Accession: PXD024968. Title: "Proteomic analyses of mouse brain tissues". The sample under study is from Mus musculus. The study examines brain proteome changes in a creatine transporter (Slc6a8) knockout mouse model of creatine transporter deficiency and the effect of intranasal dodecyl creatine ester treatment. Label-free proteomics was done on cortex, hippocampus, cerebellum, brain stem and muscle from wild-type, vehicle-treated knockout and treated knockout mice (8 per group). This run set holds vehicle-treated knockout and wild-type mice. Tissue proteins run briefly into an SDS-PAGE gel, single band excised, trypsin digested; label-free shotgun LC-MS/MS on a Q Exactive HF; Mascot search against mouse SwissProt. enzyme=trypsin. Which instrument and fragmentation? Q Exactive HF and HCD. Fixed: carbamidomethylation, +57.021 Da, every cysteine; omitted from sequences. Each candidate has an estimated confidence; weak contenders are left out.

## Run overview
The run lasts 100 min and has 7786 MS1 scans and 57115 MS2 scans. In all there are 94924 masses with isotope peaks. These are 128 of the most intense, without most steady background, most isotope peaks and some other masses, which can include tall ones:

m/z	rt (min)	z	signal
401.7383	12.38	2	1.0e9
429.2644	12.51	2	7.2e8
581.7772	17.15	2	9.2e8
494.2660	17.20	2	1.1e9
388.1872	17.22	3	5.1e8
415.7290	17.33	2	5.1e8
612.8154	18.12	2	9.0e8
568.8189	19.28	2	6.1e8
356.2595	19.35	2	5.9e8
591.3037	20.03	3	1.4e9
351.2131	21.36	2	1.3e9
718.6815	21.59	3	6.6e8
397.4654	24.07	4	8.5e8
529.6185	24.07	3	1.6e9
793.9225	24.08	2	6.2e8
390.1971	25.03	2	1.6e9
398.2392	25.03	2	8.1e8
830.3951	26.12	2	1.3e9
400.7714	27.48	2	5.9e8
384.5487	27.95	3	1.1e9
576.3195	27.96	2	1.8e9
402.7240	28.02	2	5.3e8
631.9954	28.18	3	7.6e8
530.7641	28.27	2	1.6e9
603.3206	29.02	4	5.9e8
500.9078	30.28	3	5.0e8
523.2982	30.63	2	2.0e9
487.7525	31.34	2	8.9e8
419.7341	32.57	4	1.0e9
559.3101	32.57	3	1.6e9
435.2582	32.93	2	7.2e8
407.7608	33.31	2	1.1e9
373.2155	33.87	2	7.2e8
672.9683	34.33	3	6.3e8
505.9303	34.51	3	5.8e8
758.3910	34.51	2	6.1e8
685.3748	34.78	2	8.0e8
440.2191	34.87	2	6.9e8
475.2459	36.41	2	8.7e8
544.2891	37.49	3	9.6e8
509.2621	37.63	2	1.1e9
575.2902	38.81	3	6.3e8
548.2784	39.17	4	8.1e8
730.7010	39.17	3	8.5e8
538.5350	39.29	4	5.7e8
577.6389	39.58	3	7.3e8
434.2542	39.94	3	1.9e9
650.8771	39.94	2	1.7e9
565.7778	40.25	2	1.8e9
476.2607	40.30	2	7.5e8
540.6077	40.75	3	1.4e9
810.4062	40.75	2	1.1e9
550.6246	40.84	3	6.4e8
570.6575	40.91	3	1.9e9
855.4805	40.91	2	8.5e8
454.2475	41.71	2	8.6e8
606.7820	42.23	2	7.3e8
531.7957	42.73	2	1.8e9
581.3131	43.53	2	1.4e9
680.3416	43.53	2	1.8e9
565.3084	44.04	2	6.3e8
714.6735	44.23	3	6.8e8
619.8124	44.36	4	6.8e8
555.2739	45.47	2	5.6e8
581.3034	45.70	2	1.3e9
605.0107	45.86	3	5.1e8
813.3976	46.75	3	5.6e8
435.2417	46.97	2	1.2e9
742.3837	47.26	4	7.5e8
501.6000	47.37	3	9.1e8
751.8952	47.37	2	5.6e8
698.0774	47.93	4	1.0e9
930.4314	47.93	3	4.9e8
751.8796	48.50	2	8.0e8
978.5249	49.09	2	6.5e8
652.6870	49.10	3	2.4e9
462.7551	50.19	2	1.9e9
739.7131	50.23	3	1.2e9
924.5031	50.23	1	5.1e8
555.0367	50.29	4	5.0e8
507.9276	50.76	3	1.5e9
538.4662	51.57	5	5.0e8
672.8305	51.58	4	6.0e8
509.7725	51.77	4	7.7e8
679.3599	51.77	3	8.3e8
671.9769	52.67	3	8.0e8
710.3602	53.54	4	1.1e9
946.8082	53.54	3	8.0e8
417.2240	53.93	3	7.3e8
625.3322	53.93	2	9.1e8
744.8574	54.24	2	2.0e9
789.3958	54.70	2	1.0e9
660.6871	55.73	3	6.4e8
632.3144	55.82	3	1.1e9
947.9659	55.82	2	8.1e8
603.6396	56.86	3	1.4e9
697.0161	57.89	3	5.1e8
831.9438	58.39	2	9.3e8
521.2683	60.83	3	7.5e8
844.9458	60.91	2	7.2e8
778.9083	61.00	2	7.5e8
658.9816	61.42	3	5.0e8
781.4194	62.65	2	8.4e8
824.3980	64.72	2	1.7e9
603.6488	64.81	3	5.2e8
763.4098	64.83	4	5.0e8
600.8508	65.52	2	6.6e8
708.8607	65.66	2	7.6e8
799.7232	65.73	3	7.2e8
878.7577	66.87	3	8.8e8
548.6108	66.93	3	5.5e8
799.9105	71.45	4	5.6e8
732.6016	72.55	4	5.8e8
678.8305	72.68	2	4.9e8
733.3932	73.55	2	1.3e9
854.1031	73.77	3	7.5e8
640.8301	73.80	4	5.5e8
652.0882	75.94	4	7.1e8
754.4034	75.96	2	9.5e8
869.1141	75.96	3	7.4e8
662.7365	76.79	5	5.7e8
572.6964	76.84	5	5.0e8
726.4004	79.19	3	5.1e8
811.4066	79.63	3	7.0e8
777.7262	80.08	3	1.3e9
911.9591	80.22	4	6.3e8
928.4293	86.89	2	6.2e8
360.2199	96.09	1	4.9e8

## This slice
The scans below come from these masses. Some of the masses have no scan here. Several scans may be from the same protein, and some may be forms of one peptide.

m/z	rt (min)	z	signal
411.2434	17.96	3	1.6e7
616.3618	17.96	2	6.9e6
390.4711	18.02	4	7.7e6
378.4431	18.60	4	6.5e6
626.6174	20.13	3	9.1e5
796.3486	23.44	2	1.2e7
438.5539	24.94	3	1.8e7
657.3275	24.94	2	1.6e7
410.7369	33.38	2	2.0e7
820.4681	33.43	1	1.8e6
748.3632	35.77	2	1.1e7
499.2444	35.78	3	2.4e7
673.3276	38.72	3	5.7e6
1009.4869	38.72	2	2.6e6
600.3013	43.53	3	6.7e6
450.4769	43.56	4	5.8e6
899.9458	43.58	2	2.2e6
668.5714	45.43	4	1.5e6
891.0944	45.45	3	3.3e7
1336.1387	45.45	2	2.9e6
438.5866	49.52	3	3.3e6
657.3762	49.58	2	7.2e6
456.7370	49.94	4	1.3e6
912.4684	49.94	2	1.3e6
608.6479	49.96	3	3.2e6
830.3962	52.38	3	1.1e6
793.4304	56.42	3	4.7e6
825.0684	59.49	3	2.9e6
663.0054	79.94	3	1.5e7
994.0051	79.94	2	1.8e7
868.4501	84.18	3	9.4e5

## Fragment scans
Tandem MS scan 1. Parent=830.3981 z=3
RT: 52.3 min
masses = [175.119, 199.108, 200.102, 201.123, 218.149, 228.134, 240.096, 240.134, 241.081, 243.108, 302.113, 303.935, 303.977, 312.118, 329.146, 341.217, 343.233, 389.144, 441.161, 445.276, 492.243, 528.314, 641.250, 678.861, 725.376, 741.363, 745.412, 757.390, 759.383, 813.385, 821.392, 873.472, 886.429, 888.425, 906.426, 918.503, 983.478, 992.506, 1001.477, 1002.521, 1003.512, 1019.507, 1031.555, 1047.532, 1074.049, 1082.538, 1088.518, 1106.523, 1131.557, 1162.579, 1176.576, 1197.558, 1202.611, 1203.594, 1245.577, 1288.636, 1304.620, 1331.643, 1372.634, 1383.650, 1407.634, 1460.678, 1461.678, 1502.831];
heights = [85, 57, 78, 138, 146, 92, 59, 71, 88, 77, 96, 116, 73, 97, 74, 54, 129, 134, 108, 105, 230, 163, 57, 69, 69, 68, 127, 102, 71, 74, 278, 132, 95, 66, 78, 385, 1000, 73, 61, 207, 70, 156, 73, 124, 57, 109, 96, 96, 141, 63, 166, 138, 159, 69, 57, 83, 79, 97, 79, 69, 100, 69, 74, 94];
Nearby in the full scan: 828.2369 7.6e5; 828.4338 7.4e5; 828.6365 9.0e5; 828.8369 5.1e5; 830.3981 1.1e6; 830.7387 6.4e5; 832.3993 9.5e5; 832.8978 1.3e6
Peak identities: y3 343.233, y6 528.314, y8 757.390, y9 886.429, y10 983.478, y10^2 492.243, y11 1082.538, y12 1197.558, y13 1383.650, b7 759.383, b8 906.426, b9 1019.507, b10 1106.523, b12 1407.634, b7-18 741.363, b8-18 888.425, b10-18 1088.518, a2 201.123, internal SWD 389.144
Peptide matches:
1. EVTKETAM[Oxidation]LSWDVPENDGGAPVK, 0.99
Protein: Titin (Ttn, A2ASS6)

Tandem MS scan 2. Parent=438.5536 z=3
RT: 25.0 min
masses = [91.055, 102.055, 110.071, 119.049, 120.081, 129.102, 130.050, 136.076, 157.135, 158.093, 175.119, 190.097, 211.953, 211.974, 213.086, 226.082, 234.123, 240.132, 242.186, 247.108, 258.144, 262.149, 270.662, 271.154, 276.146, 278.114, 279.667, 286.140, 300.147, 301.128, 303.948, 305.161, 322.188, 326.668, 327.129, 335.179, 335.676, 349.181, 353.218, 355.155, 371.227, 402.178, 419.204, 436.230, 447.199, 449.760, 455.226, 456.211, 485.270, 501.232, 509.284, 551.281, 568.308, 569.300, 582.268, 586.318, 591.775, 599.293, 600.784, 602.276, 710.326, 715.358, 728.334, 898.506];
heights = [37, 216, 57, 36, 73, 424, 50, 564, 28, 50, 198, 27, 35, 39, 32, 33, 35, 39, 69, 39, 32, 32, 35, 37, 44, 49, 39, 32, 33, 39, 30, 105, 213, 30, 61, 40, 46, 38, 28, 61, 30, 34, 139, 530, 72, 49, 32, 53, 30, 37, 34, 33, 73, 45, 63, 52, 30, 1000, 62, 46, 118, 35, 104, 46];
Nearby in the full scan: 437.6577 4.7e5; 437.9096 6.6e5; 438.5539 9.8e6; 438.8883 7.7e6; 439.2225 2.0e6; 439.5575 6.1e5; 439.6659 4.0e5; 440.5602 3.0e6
Peak identities: y1 175.119, y2 322.188, y3 436.230, y4 599.293, y4^2 300.147, y5 728.334, y9^2 600.784, b2 242.186, b3 371.227, b4 485.270, b5 586.318, b6 715.358, y1-17 158.093, y2-17 305.161, y3-17 419.204, y4-17 582.268, y5-18 710.326, y9-18^2 591.775, b3-18 353.218, b5-18 568.308, b6-18^2 349.181, internal KE-18 240.132, internal KE 258.144, internal YN 278.114, imm. E 102.055, imm. F 120.081, imm. Y 136.076
Peptide matches:
1. LKENTEYNFR, 0.99
Protein: Titin (Ttn, A2ASS6)

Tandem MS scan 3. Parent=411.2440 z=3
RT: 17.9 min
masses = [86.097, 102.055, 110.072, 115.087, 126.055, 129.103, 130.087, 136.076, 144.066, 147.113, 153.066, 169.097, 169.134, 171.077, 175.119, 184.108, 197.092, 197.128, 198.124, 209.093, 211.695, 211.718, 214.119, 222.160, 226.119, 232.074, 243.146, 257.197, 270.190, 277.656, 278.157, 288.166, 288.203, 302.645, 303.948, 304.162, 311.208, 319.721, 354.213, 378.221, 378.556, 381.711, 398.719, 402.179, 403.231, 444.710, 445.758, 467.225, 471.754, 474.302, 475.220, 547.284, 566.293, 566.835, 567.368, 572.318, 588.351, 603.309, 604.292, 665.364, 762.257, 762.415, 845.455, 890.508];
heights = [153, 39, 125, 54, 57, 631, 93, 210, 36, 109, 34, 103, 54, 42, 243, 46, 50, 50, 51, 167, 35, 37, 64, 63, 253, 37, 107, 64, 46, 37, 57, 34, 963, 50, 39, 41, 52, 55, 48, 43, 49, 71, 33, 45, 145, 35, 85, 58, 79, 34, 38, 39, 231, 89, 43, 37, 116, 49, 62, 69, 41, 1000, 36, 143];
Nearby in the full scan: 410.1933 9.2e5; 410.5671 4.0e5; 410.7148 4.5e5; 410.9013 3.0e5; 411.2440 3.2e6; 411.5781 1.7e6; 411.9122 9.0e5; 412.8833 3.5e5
Peak identities: y1 175.119, y2 288.203, y3 403.231, y4 566.293, y5 665.364, y6 762.415, y6^2 381.711, y7 890.508, y7^2 445.758, y9^2 566.835, y9^3 378.221, b2 214.119, b5 567.368, b2-17 197.092, internal PV-28 169.134, internal PV 197.128, internal NK 243.146, internal KK 257.197, internal PVYD 475.220, imm. L/I 86.097, imm. Y 136.076, y9^3 isotope 378.556
Peptide matches:
1. VNKKPVYDLR, 0.99
Protein: Titin (Ttn, A2ASS6)

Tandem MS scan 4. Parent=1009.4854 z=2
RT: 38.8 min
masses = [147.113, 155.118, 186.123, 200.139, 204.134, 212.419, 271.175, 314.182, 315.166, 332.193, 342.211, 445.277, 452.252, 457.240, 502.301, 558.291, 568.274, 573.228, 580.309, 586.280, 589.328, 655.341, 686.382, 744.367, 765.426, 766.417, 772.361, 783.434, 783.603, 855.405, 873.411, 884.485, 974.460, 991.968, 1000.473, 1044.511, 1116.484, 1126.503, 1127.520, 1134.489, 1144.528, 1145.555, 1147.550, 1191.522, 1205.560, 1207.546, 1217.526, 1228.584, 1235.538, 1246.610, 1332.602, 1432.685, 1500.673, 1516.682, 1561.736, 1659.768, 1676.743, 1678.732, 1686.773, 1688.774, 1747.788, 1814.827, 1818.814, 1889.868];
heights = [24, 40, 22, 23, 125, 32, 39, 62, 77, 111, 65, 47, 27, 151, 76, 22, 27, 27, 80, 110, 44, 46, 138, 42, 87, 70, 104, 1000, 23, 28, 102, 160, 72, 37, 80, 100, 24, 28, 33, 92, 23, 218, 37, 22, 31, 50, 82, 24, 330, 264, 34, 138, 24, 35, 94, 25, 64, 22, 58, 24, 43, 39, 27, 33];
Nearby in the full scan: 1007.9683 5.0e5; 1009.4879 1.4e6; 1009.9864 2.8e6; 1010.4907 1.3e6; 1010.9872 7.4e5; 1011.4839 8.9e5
Peak identities: y1 147.113, y2 204.134, y3 332.193, y4 445.277, y5 502.301, y6 589.328, y7 686.382, y8 783.434, y9 884.485, y10 1044.511, y11 1145.555, y12 1246.610, y13 1432.685, y14 1561.736, y15 1676.743, y16 1747.788, y17 1818.814, y18 1889.868, b2 200.139, b3 271.175, b4 342.211, b5 457.240, b6 586.280, b7 772.361, b8 873.411, b9 974.460, b10 1134.489, b11 1235.538, b12 1332.602, b14 1516.682, b16 1686.773, b17 1814.827, y2-18 186.123, y3-18 314.182, y3-17 315.166, y8-18 765.426, y8-17 766.417, y12-18 1228.584, b6-18 568.274, b8-18 855.405, b10-18 1116.484, b11-18 1217.526, a6 558.291, a7 744.367, a11 1207.546, parent-18^2 1000.473, internal PPSGL 452.252, internal PPSGLQ 580.309
Peptide matches:
1. KAAADEWTTCTPPSGLQGK, 0.99
Protein: Titin (Ttn, A2ASS6)

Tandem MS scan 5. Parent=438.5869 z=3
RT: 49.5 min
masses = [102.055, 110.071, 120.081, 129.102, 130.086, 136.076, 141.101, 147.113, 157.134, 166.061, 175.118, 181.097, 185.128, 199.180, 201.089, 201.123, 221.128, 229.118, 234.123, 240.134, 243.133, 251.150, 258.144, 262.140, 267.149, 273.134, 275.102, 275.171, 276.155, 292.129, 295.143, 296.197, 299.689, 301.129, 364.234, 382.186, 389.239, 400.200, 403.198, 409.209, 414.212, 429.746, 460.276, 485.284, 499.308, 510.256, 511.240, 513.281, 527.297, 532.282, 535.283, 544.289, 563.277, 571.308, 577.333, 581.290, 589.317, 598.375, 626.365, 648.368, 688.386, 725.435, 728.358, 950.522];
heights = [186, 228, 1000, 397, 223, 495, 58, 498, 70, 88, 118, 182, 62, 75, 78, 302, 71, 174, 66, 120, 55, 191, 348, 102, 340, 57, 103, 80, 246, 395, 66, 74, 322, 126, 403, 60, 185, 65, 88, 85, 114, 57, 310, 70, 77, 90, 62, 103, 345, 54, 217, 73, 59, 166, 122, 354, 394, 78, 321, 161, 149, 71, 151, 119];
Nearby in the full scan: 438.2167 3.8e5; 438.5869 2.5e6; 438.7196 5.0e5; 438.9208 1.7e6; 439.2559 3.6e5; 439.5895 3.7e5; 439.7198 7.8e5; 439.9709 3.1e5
Peak identities: y1 147.113, y2 276.155, y3 389.239, y4 460.276, y5 589.317, y6 688.386, y8 950.522, y9^2 544.289, b3 364.234, b4 527.297, b5 626.365, b6 725.435, y1-18 129.102, y1-17 130.086, y2-18 258.144, y5-18 571.308, y9-18^2 535.283, a2 199.180, internal AL-28 157.134, internal AL 185.128, internal VE-28 201.123, internal VE 229.118, internal LE 243.133, internal IH 251.150, internal HY-28 273.134, internal HY 301.129, internal HYV 400.200, internal IHY 414.212, internal IHYV 513.281, imm. E 102.055, imm. H 110.071, imm. Y 136.076
Peptide matches:
1. IIHYVVEALEK, 0.99
Protein: Titin (Ttn, A2ASS6)
Probable co-eluting peptide: FFATFDK [z=2] - y2 262.140, b2 295.143, y3 409.209, y4 510.256, y5 581.290, y6 728.358

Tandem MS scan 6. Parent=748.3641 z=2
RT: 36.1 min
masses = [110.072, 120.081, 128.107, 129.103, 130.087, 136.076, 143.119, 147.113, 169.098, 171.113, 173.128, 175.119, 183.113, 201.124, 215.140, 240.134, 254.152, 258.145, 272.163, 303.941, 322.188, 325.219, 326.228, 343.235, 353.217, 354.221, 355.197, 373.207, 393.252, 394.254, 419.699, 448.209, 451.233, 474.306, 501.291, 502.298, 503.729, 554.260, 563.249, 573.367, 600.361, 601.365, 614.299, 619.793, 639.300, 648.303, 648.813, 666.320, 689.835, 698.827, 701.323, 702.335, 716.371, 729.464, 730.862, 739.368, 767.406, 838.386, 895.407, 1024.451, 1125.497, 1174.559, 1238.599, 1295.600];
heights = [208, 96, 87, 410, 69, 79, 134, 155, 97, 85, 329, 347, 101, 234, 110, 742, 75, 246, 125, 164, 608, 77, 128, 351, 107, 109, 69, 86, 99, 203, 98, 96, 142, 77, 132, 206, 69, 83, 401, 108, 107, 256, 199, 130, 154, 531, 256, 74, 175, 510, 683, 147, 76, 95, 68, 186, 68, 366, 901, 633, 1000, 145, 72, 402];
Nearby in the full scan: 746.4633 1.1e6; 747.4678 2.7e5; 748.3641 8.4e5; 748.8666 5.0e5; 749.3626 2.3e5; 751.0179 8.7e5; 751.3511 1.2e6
Peak identities: y1 175.119, y2 322.188, y3 451.233, y4 614.299, y5 701.323, y6 838.386, y6^2 419.699, y7 895.407, y7^2 448.209, y8 1024.451, y9 1125.497, y9^2 563.249, y10 1238.599, y10^2 619.793, y11 1295.600, y11^2 648.303, y12^2 698.827, b2 201.124, b3 258.145, b11 1174.559, y8-18^2 503.729, y11-18^2 639.300, y12-18^2 689.835, b2-18 183.113, b3-18 240.134, b4-18 353.217, a2 173.128, parent-18^2 739.368, internal GL-28 143.119, internal GL 171.113, internal LT 215.140, internal TGL-18 254.152, internal TGL 272.163, internal TGLT 373.207, imm. H 110.072, imm. F 120.081, imm. Y 136.076
Peptide matches:
1. VTGLTEGHSYEFR, 0.99
Protein: Titin (Ttn, A2ASS6)

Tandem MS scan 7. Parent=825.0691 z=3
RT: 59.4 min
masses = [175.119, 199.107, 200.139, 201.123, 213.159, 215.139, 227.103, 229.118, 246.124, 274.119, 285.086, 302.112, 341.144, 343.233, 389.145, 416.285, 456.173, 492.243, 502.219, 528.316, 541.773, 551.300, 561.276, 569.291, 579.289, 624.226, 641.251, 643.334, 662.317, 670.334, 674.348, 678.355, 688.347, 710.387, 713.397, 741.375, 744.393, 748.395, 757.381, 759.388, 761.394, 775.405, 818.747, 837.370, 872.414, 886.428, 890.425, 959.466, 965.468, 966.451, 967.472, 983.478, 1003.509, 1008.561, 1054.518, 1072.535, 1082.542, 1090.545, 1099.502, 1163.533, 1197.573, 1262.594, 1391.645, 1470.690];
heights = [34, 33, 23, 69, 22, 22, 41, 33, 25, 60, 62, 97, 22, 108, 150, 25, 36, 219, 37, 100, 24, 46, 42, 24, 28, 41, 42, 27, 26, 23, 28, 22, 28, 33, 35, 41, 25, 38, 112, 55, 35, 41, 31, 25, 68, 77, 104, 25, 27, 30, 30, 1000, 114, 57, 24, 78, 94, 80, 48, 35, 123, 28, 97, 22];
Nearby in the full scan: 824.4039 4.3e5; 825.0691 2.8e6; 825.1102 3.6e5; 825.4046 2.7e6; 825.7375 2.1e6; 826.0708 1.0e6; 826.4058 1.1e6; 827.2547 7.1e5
Compared with scan 1, this peptide measures about 15.99 Da lighter. Recurring here: that scan's y3, y6, y8, y9, y10, y10^2, y11 and y12. Shifted by that mass: that scan's b8 to 890.425, b9 to 1003.509, b10 to 1090.545, b12 to 1391.645.
Peak identities: y3 343.233, y6 528.316, y7 643.334, y8 757.381, y9 886.428, y10 983.478, y10^2 492.243, y11 1082.542, y11^2 541.773, y12 1197.573, y14 1470.690, y20^2 1072.535, b2 229.118, b6 688.347, b7 759.388, b8 890.425, b9 1003.509, b10 1090.545, b12 1391.645, y10-18 965.468, y10-17 966.451, b5-18 569.291, b6-18 670.334, b7-18 741.375, b8-18 872.414, a2 201.123, internal PE-28 199.107, internal PE 227.103, internal SW-28 246.124, internal SW 274.119, internal WD 302.112, internal PEN 341.144, internal SWD 389.145, internal PEND 456.173
Peptide matches:
1. EVTKETAMLSWDVPENDGGAPVK, 0.99
Protein: Titin (Ttn, A2ASS6)

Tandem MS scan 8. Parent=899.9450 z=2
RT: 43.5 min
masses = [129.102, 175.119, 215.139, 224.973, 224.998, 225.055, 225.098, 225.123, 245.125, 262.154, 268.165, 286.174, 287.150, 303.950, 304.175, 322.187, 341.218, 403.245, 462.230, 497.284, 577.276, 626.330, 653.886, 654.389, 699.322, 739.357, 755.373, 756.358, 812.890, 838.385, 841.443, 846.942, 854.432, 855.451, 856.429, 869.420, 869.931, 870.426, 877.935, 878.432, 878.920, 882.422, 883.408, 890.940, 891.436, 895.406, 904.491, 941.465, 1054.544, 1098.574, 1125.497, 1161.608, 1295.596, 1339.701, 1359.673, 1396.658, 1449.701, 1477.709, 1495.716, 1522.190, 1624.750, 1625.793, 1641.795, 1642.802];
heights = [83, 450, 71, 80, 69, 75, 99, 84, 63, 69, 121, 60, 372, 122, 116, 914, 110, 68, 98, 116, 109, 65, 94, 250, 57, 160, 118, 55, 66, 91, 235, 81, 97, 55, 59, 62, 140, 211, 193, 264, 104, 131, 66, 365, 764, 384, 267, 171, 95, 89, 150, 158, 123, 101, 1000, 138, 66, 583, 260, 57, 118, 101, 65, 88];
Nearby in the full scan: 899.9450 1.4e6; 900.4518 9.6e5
Compared with scan 6, this peptide measures about 303.16 Da heavier. Recurring here: that scan's y1, y2, y6, y7, y9 and y11. Shifted by that mass: that scan's b11 to 1477.709 (b13 here).
Peak identities: y1 175.119, y2 322.187, y6 838.385, y7 895.406, y9 1125.497, y11 1295.596, y12 1396.658, y13 1495.716, b2 304.175, b3 403.245, b8 904.491, b10 1098.574, b13 1477.709, b13^2 739.357, b14^2 812.890, b2-17 287.150, parent-18^2 890.940, parent-17^2 891.436, internal LT 215.139, internal HS 225.098
Peptide matches:
1. FRVTGLTEGHSYEFR, 0.99
Protein: Titin (Ttn, A2ASS6)

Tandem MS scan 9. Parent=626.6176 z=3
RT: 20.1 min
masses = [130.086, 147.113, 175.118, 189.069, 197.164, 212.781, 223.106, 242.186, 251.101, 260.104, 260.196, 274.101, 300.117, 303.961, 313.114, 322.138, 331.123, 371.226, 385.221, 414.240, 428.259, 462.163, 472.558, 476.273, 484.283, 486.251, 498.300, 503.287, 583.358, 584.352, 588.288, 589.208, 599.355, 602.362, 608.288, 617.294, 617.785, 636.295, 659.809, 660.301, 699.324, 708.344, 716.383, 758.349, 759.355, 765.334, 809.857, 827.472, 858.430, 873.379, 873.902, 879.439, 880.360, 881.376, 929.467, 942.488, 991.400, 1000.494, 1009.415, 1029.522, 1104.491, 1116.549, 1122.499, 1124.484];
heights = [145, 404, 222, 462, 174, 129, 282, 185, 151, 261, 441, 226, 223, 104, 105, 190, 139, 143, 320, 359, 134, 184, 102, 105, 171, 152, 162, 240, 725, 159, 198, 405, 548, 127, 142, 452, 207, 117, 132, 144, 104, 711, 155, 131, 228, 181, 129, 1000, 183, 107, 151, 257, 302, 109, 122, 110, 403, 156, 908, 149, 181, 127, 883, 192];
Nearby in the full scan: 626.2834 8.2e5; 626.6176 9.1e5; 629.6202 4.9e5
Peak identities: y1 175.118, y4 503.287, y5 602.362, y7 827.472, y7^2 414.240, y8 942.488, y9 1029.522, y10 1116.549, y12^2 659.809, y13^2 708.344, y17^2 873.379, b2 189.069, b3 260.104, b5 462.163, y5-18 584.352, y13-18^2 699.324, internal ASD 274.101, internal SDP 300.117, internal GASD 331.123, internal PSDSSD 589.208
Peptide matches:
1. MGASDPSDSSDPQVAKER picked at isotope +1, 0.99
Protein: Titin (Ttn, A2ASS6)

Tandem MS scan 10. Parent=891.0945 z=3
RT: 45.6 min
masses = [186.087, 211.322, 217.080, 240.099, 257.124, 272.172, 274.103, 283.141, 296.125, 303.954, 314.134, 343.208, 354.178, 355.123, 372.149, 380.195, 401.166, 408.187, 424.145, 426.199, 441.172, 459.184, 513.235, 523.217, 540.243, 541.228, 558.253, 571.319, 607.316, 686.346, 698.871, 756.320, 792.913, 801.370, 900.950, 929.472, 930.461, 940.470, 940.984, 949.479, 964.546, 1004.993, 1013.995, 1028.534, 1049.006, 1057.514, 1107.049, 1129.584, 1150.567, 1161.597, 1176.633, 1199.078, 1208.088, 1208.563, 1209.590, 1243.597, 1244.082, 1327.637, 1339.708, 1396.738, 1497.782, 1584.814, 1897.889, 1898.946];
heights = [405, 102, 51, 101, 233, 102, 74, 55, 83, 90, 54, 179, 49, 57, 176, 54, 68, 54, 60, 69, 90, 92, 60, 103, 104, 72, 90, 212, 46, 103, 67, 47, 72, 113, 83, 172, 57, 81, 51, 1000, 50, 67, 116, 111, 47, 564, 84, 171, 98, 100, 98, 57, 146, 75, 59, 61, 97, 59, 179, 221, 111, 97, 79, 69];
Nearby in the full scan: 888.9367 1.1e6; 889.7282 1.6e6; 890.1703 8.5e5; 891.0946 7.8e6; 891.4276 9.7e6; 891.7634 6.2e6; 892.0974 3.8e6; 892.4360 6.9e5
Peak identities: y2 272.172, y3 343.208, y5 571.319, y6 686.346, y7 801.370, y8 929.472, y9 1028.534, y10 1129.584, y12 1339.708, y13 1396.738, y13^2 698.871, y14 1497.782, y15 1584.814, y15^2 792.913, y17^2 900.950, y18^2 949.479, y19^2 1013.995, y20^2 1057.514, y21^2 1107.049, y22^2 1150.567, y23^2 1208.088, y24^2 1243.597, b2 186.087, b3 257.124, b4 372.149, b5 459.184, b6 558.253, y18-18^2 940.470, y19-18^2 1004.993, y20-17^2 1049.006, y23-18^2 1199.078, b3-17 240.099, b4-17 355.123, b5-18 441.172, b6-18 540.243, b6-17 541.228, b8-18 756.320, internal SE 217.080, internal ADS 274.103, internal SEP-18 296.125, internal SEP 314.134, internal SEPS 401.166
Peptide matches:
1. NAADSVSEPSESTGPITVKDDVEAPR, 0.99
Protein: Titin (Ttn, A2ASS6)

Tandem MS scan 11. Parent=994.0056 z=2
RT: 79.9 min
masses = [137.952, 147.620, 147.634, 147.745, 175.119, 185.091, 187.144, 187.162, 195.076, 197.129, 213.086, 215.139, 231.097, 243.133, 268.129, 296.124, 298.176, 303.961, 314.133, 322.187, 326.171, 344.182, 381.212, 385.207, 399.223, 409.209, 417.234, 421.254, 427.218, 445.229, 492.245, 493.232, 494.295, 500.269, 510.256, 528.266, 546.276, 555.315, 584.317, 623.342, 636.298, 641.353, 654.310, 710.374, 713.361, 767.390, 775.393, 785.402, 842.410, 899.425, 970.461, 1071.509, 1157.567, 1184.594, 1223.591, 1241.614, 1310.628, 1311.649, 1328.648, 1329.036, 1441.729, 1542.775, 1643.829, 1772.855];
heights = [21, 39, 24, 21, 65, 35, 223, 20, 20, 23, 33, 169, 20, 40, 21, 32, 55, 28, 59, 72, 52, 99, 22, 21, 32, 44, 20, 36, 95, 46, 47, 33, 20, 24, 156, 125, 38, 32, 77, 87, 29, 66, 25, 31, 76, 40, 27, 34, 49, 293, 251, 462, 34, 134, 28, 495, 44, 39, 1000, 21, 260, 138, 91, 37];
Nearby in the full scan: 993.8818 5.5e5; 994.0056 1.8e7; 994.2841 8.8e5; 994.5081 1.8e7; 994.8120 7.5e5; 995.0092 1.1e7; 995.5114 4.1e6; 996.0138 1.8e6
Peak identities: y1 175.119, y2 322.187, y3 421.254, y4 584.317, y5 713.361, y6 842.410, y7 899.425, y8 970.461, y9 1071.509, y10 1184.594, y11 1241.614, y12 1328.648, y13 1441.729, y14 1542.775, y15 1643.829, y16 1772.855, b2 215.139, b3 344.182, b4 445.229, b5 546.276, y12-18 1310.628, b2-18 197.129, b3-18 326.171, b4-18 427.218, b5-18 528.266, b6-18 641.353, b8-18 785.402, a2 187.144, a4 417.234, internal ET-18 213.086, internal ET 231.097, internal LE 243.133
Peptide matches:
1. TLETTISGLTAGEEYVFR, 0.99
Protein: Titin (Ttn, A2ASS6)

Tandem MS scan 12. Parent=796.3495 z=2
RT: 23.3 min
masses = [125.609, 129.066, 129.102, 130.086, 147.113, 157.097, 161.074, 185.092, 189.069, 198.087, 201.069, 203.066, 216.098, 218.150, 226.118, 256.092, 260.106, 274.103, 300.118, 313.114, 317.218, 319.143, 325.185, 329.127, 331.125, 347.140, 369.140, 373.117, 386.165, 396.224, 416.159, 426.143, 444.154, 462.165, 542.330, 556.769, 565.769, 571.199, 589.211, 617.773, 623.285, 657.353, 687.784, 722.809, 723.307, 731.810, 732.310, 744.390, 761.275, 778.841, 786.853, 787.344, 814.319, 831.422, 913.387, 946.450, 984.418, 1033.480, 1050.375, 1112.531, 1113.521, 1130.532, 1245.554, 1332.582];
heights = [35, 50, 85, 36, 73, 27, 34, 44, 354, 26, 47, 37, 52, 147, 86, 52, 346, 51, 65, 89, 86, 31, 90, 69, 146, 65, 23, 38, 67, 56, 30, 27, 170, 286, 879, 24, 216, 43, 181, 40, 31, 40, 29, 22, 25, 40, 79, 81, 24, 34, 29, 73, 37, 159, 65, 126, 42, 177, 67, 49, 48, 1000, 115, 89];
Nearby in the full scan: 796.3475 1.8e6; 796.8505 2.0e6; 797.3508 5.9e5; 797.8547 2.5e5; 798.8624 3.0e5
Peak identities: y1 147.113, y2 218.150, y3 317.218, y5 542.330, y6 657.353, y7 744.390, y8 831.422, y9 946.450, y10 1033.480, y11 1130.532, y11^2 565.769, y12 1245.554, y12^2 623.285, y13 1332.582, b2 189.069, b3 260.106, b4 347.140, b5 462.165, b8 761.275, b11 1050.375, y1-18 129.102, y1-17 130.086, y11-18 1112.531, y11-18^2 556.769, b4-18 329.127, b5-18 444.154, a2 161.074, a4 319.143, parent-18^2 787.344, internal GA 129.066, internal PS-28 157.097, internal PS 185.092, internal GAS-18 198.087, internal SD 203.066, internal GAS 216.098, internal PQ 226.118, internal ASD-18 256.092, internal ASD 274.103, internal SDP 300.118, internal PQV 325.185, internal GASD 331.125, internal PQVA 396.224, internal PSDSSD 589.211
Peptide matches:
1. MGASDPSDSSDPQVAK, 0.99
Protein: Titin (Ttn, A2ASS6)

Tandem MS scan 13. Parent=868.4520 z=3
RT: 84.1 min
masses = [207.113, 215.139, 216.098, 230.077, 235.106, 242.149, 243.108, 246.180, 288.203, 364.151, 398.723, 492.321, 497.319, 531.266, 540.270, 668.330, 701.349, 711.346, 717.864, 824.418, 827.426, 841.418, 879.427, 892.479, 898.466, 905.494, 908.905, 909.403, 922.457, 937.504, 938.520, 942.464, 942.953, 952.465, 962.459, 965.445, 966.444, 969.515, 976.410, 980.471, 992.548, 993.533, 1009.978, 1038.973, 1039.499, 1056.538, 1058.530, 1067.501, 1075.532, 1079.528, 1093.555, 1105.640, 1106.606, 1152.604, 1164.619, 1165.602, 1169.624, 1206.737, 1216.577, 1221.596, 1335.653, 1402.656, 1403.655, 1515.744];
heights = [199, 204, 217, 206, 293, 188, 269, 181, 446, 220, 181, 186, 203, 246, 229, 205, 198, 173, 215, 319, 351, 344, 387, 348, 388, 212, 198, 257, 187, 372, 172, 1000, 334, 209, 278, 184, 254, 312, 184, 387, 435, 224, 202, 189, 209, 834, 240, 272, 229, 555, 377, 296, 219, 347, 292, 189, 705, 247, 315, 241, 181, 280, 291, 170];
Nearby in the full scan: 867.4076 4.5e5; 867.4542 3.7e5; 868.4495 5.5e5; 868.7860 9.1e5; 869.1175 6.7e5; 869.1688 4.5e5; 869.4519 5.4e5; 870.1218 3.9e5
Peak identities: y2 246.180, y4 492.321, y7 827.426, y8 898.466, y9 969.515, y10 1056.538, y11 1169.624, b2 230.077, b8 879.427, b9 980.471, b10 1093.555, b11 1221.596, b12 1335.653, b12^2 668.330, b13^2 717.864, y9-17 952.465, y10-17 1039.499, y11-17 1152.604, y20-18^2 1106.606, b9-18 962.459, b10-18 1075.532
Peptide matches:
1. NDSGKYTLTIQNVLSAASM[Oxidation]TFVVK, 0.99
Protein: Titin (Ttn, A2ASS6)

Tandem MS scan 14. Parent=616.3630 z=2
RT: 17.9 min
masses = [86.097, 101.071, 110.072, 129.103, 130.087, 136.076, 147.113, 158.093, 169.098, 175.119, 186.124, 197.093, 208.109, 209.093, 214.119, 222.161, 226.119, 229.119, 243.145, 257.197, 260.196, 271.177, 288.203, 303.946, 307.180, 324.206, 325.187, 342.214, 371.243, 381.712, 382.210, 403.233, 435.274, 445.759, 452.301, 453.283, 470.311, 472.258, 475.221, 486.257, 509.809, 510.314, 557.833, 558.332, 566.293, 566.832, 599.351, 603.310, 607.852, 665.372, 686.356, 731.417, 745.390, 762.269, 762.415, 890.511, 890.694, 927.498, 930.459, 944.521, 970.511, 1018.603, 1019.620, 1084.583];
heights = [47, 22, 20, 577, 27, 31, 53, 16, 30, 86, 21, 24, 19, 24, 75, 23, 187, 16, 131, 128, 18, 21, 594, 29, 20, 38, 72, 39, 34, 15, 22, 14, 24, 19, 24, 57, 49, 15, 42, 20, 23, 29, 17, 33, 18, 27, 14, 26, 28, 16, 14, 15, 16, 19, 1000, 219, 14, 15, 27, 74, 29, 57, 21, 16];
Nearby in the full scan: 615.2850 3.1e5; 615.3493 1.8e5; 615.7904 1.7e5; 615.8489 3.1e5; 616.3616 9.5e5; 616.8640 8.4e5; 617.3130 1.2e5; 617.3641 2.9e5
Same neutral mass as scan 3, in a different charge state and at about the same time. Recurring here: scan 3's y2, y3, y4, y6, y6^2, y7, y7^2 and y9^2.
Peak identities: y1 175.119, y2 288.203, y3 403.233, y4 566.293, y6 762.415, y6^2 381.712, y7 890.511, y7^2 445.759, y8 1018.603, y8^2 509.809, y9^2 566.832, b2 214.119, b3 342.214, b4 470.311, b8 944.521, y1-17 158.093, y2-17 271.177, y6-17 745.390, b2-17 197.093, b3-18 324.206, b3-17 325.187, b4-18 452.301, b4-17 453.283, b8-17 927.498, a2 186.124, parent-17^2 607.852, internal DL 229.119, internal NK 243.145, internal KK 257.197, internal NKK 371.243, internal PVYD 475.221, imm. L/I 86.097, imm. Y 136.076, y8^2 isotope 510.314
Peptide matches:
1. VNKKPVYDLR, 0.99
Protein: Titin (Ttn, A2ASS6)

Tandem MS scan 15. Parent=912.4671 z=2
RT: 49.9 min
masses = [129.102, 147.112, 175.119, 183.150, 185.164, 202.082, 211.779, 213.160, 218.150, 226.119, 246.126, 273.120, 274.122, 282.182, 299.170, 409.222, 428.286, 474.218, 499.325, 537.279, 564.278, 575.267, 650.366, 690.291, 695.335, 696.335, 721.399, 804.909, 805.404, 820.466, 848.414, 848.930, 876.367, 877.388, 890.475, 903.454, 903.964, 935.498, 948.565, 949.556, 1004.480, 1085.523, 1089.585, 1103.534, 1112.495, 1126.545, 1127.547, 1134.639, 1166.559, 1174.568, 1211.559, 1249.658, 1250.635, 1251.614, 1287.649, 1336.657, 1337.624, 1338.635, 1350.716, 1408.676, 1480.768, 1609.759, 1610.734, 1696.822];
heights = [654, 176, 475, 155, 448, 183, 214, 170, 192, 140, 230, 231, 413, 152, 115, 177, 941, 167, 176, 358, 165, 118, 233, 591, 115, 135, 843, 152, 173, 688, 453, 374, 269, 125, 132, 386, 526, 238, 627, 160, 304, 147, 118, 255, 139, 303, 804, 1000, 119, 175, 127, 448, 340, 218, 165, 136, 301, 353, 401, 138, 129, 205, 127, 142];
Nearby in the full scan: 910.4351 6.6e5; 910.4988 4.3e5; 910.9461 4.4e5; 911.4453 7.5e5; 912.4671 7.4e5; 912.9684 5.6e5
Peak identities: y1 175.119, y3 409.222, y4 537.279, y5 650.366, y6 721.399, y7 820.466, y8 948.565, y9 1134.639, y10 1249.658, y11 1350.716, y13^2 804.909, y14^2 848.414, b4 474.218, b5 575.267, b6 690.291, b7 876.367, b8 1004.480, b9 1103.534, b10 1174.568, b11 1287.649, b9-18 1085.523, parent-18^2 903.454, parent-17^2 903.964, y13^2 isotope 805.404
Peptide matches:
1. KSEETDWKVAIQSFR, 0.99
Protein: Titin (Ttn, A2ASS6)

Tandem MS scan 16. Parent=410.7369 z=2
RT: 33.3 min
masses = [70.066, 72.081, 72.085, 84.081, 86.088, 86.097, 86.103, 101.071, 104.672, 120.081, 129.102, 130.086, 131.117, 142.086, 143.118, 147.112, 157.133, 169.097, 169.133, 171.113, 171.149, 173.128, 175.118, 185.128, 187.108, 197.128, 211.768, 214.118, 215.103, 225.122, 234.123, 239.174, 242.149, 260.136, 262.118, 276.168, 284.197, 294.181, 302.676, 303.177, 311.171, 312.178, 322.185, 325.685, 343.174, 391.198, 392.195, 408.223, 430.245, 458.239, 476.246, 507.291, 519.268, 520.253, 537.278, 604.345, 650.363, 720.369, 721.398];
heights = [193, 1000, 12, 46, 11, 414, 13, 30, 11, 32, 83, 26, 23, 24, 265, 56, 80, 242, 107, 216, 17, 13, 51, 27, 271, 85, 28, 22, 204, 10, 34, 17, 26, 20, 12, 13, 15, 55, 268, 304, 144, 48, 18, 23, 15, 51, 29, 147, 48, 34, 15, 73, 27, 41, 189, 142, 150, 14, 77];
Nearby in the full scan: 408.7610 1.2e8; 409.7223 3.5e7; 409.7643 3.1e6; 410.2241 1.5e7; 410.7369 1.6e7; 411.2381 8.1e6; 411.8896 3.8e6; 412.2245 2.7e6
Relative to scan 15, this peptide measures about 1003.46 Da lighter. Shared peaks include scan 15's y1, y4, y5 and y6. Moved by the same mass: scan 15's b10 to 171.113 (b2 here).
Peak identities: y1 175.118, y2 322.185, y4 537.278, y5 650.363, y5^2 325.685, y6 721.398, b2 171.113, b3 284.197, y3-17 392.195, y4-18 519.268, y4-17 520.253, y4-18^2 260.136, a2 143.118, internal AI-28 157.133, internal AI 185.128, internal IQ 242.149, imm. V 72.081, imm. L/I 86.097, imm. Q 101.071, imm. F 120.081
Peptide matches:
1. VAIQSFR, 0.99
Protein: Titin (Ttn, A2ASS6)

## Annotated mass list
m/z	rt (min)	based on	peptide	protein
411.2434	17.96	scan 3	VNKKPVYDLR	Ttn
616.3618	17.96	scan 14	VNKKPVYDLR	Ttn
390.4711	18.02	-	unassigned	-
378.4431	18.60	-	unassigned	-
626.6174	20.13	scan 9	MGASDPSDSSDPQVAKER picked at isotope +1	Ttn
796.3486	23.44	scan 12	MGASDPSDSSDPQVAK	Ttn
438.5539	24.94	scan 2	LKENTEYNFR	Ttn
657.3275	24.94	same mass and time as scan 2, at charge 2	LKENTEYNFR	Ttn
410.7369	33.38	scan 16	VAIQSFR	Ttn
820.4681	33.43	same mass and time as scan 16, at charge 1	VAIQSFR	Ttn
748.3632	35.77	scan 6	VTGLTEGHSYEFR	Ttn
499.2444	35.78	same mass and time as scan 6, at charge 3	VTGLTEGHSYEFR	Ttn
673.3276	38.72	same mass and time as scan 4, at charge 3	KAAADEWTTCTPPSGLQGK	Ttn
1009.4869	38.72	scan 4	KAAADEWTTCTPPSGLQGK	Ttn
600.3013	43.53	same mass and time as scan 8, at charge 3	FRVTGLTEGHSYEFR	Ttn
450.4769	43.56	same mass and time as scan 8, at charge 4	FRVTGLTEGHSYEFR	Ttn
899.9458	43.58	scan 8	FRVTGLTEGHSYEFR	Ttn
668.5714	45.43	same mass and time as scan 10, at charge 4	NAADSVSEPSESTGPITVKDDVEAPR	Ttn
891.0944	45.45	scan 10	NAADSVSEPSESTGPITVKDDVEAPR	Ttn
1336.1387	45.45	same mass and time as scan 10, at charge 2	NAADSVSEPSESTGPITVKDDVEAPR	Ttn
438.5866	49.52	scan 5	IIHYVVEALEK	Ttn
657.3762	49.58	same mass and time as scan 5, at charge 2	IIHYVVEALEK	Ttn
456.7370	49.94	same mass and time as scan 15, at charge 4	KSEETDWKVAIQSFR	Ttn
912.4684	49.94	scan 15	KSEETDWKVAIQSFR	Ttn
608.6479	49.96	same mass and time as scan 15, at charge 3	KSEETDWKVAIQSFR	Ttn
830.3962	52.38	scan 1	EVTKETAM[Oxidation]LSWDVPENDGGAPVK	Ttn
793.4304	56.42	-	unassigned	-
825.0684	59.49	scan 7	EVTKETAMLSWDVPENDGGAPVK	Ttn
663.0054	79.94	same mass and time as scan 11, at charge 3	TLETTISGLTAGEEYVFR	Ttn
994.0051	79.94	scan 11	TLETTISGLTAGEEYVFR	Ttn
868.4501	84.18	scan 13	NDSGKYTLTIQNVLSAASM[Oxidation]TFVVK	Ttn

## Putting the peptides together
- Scans 1, 2, 3, 4, 5, 6, 7, 8, 9, 10, 11, 12, 13, 14, 15 and 16: 14 peptides of Titin (Ttn, A2ASS6). These scans cover residues 26750-26764, 26832-26850, 26857-26866, 27139-27156, 27552-27577, 27821-27830, 27913-27927, 27952-27969, 28039-28062, 28077-28099 and 28195-28205 of its 35213 residues.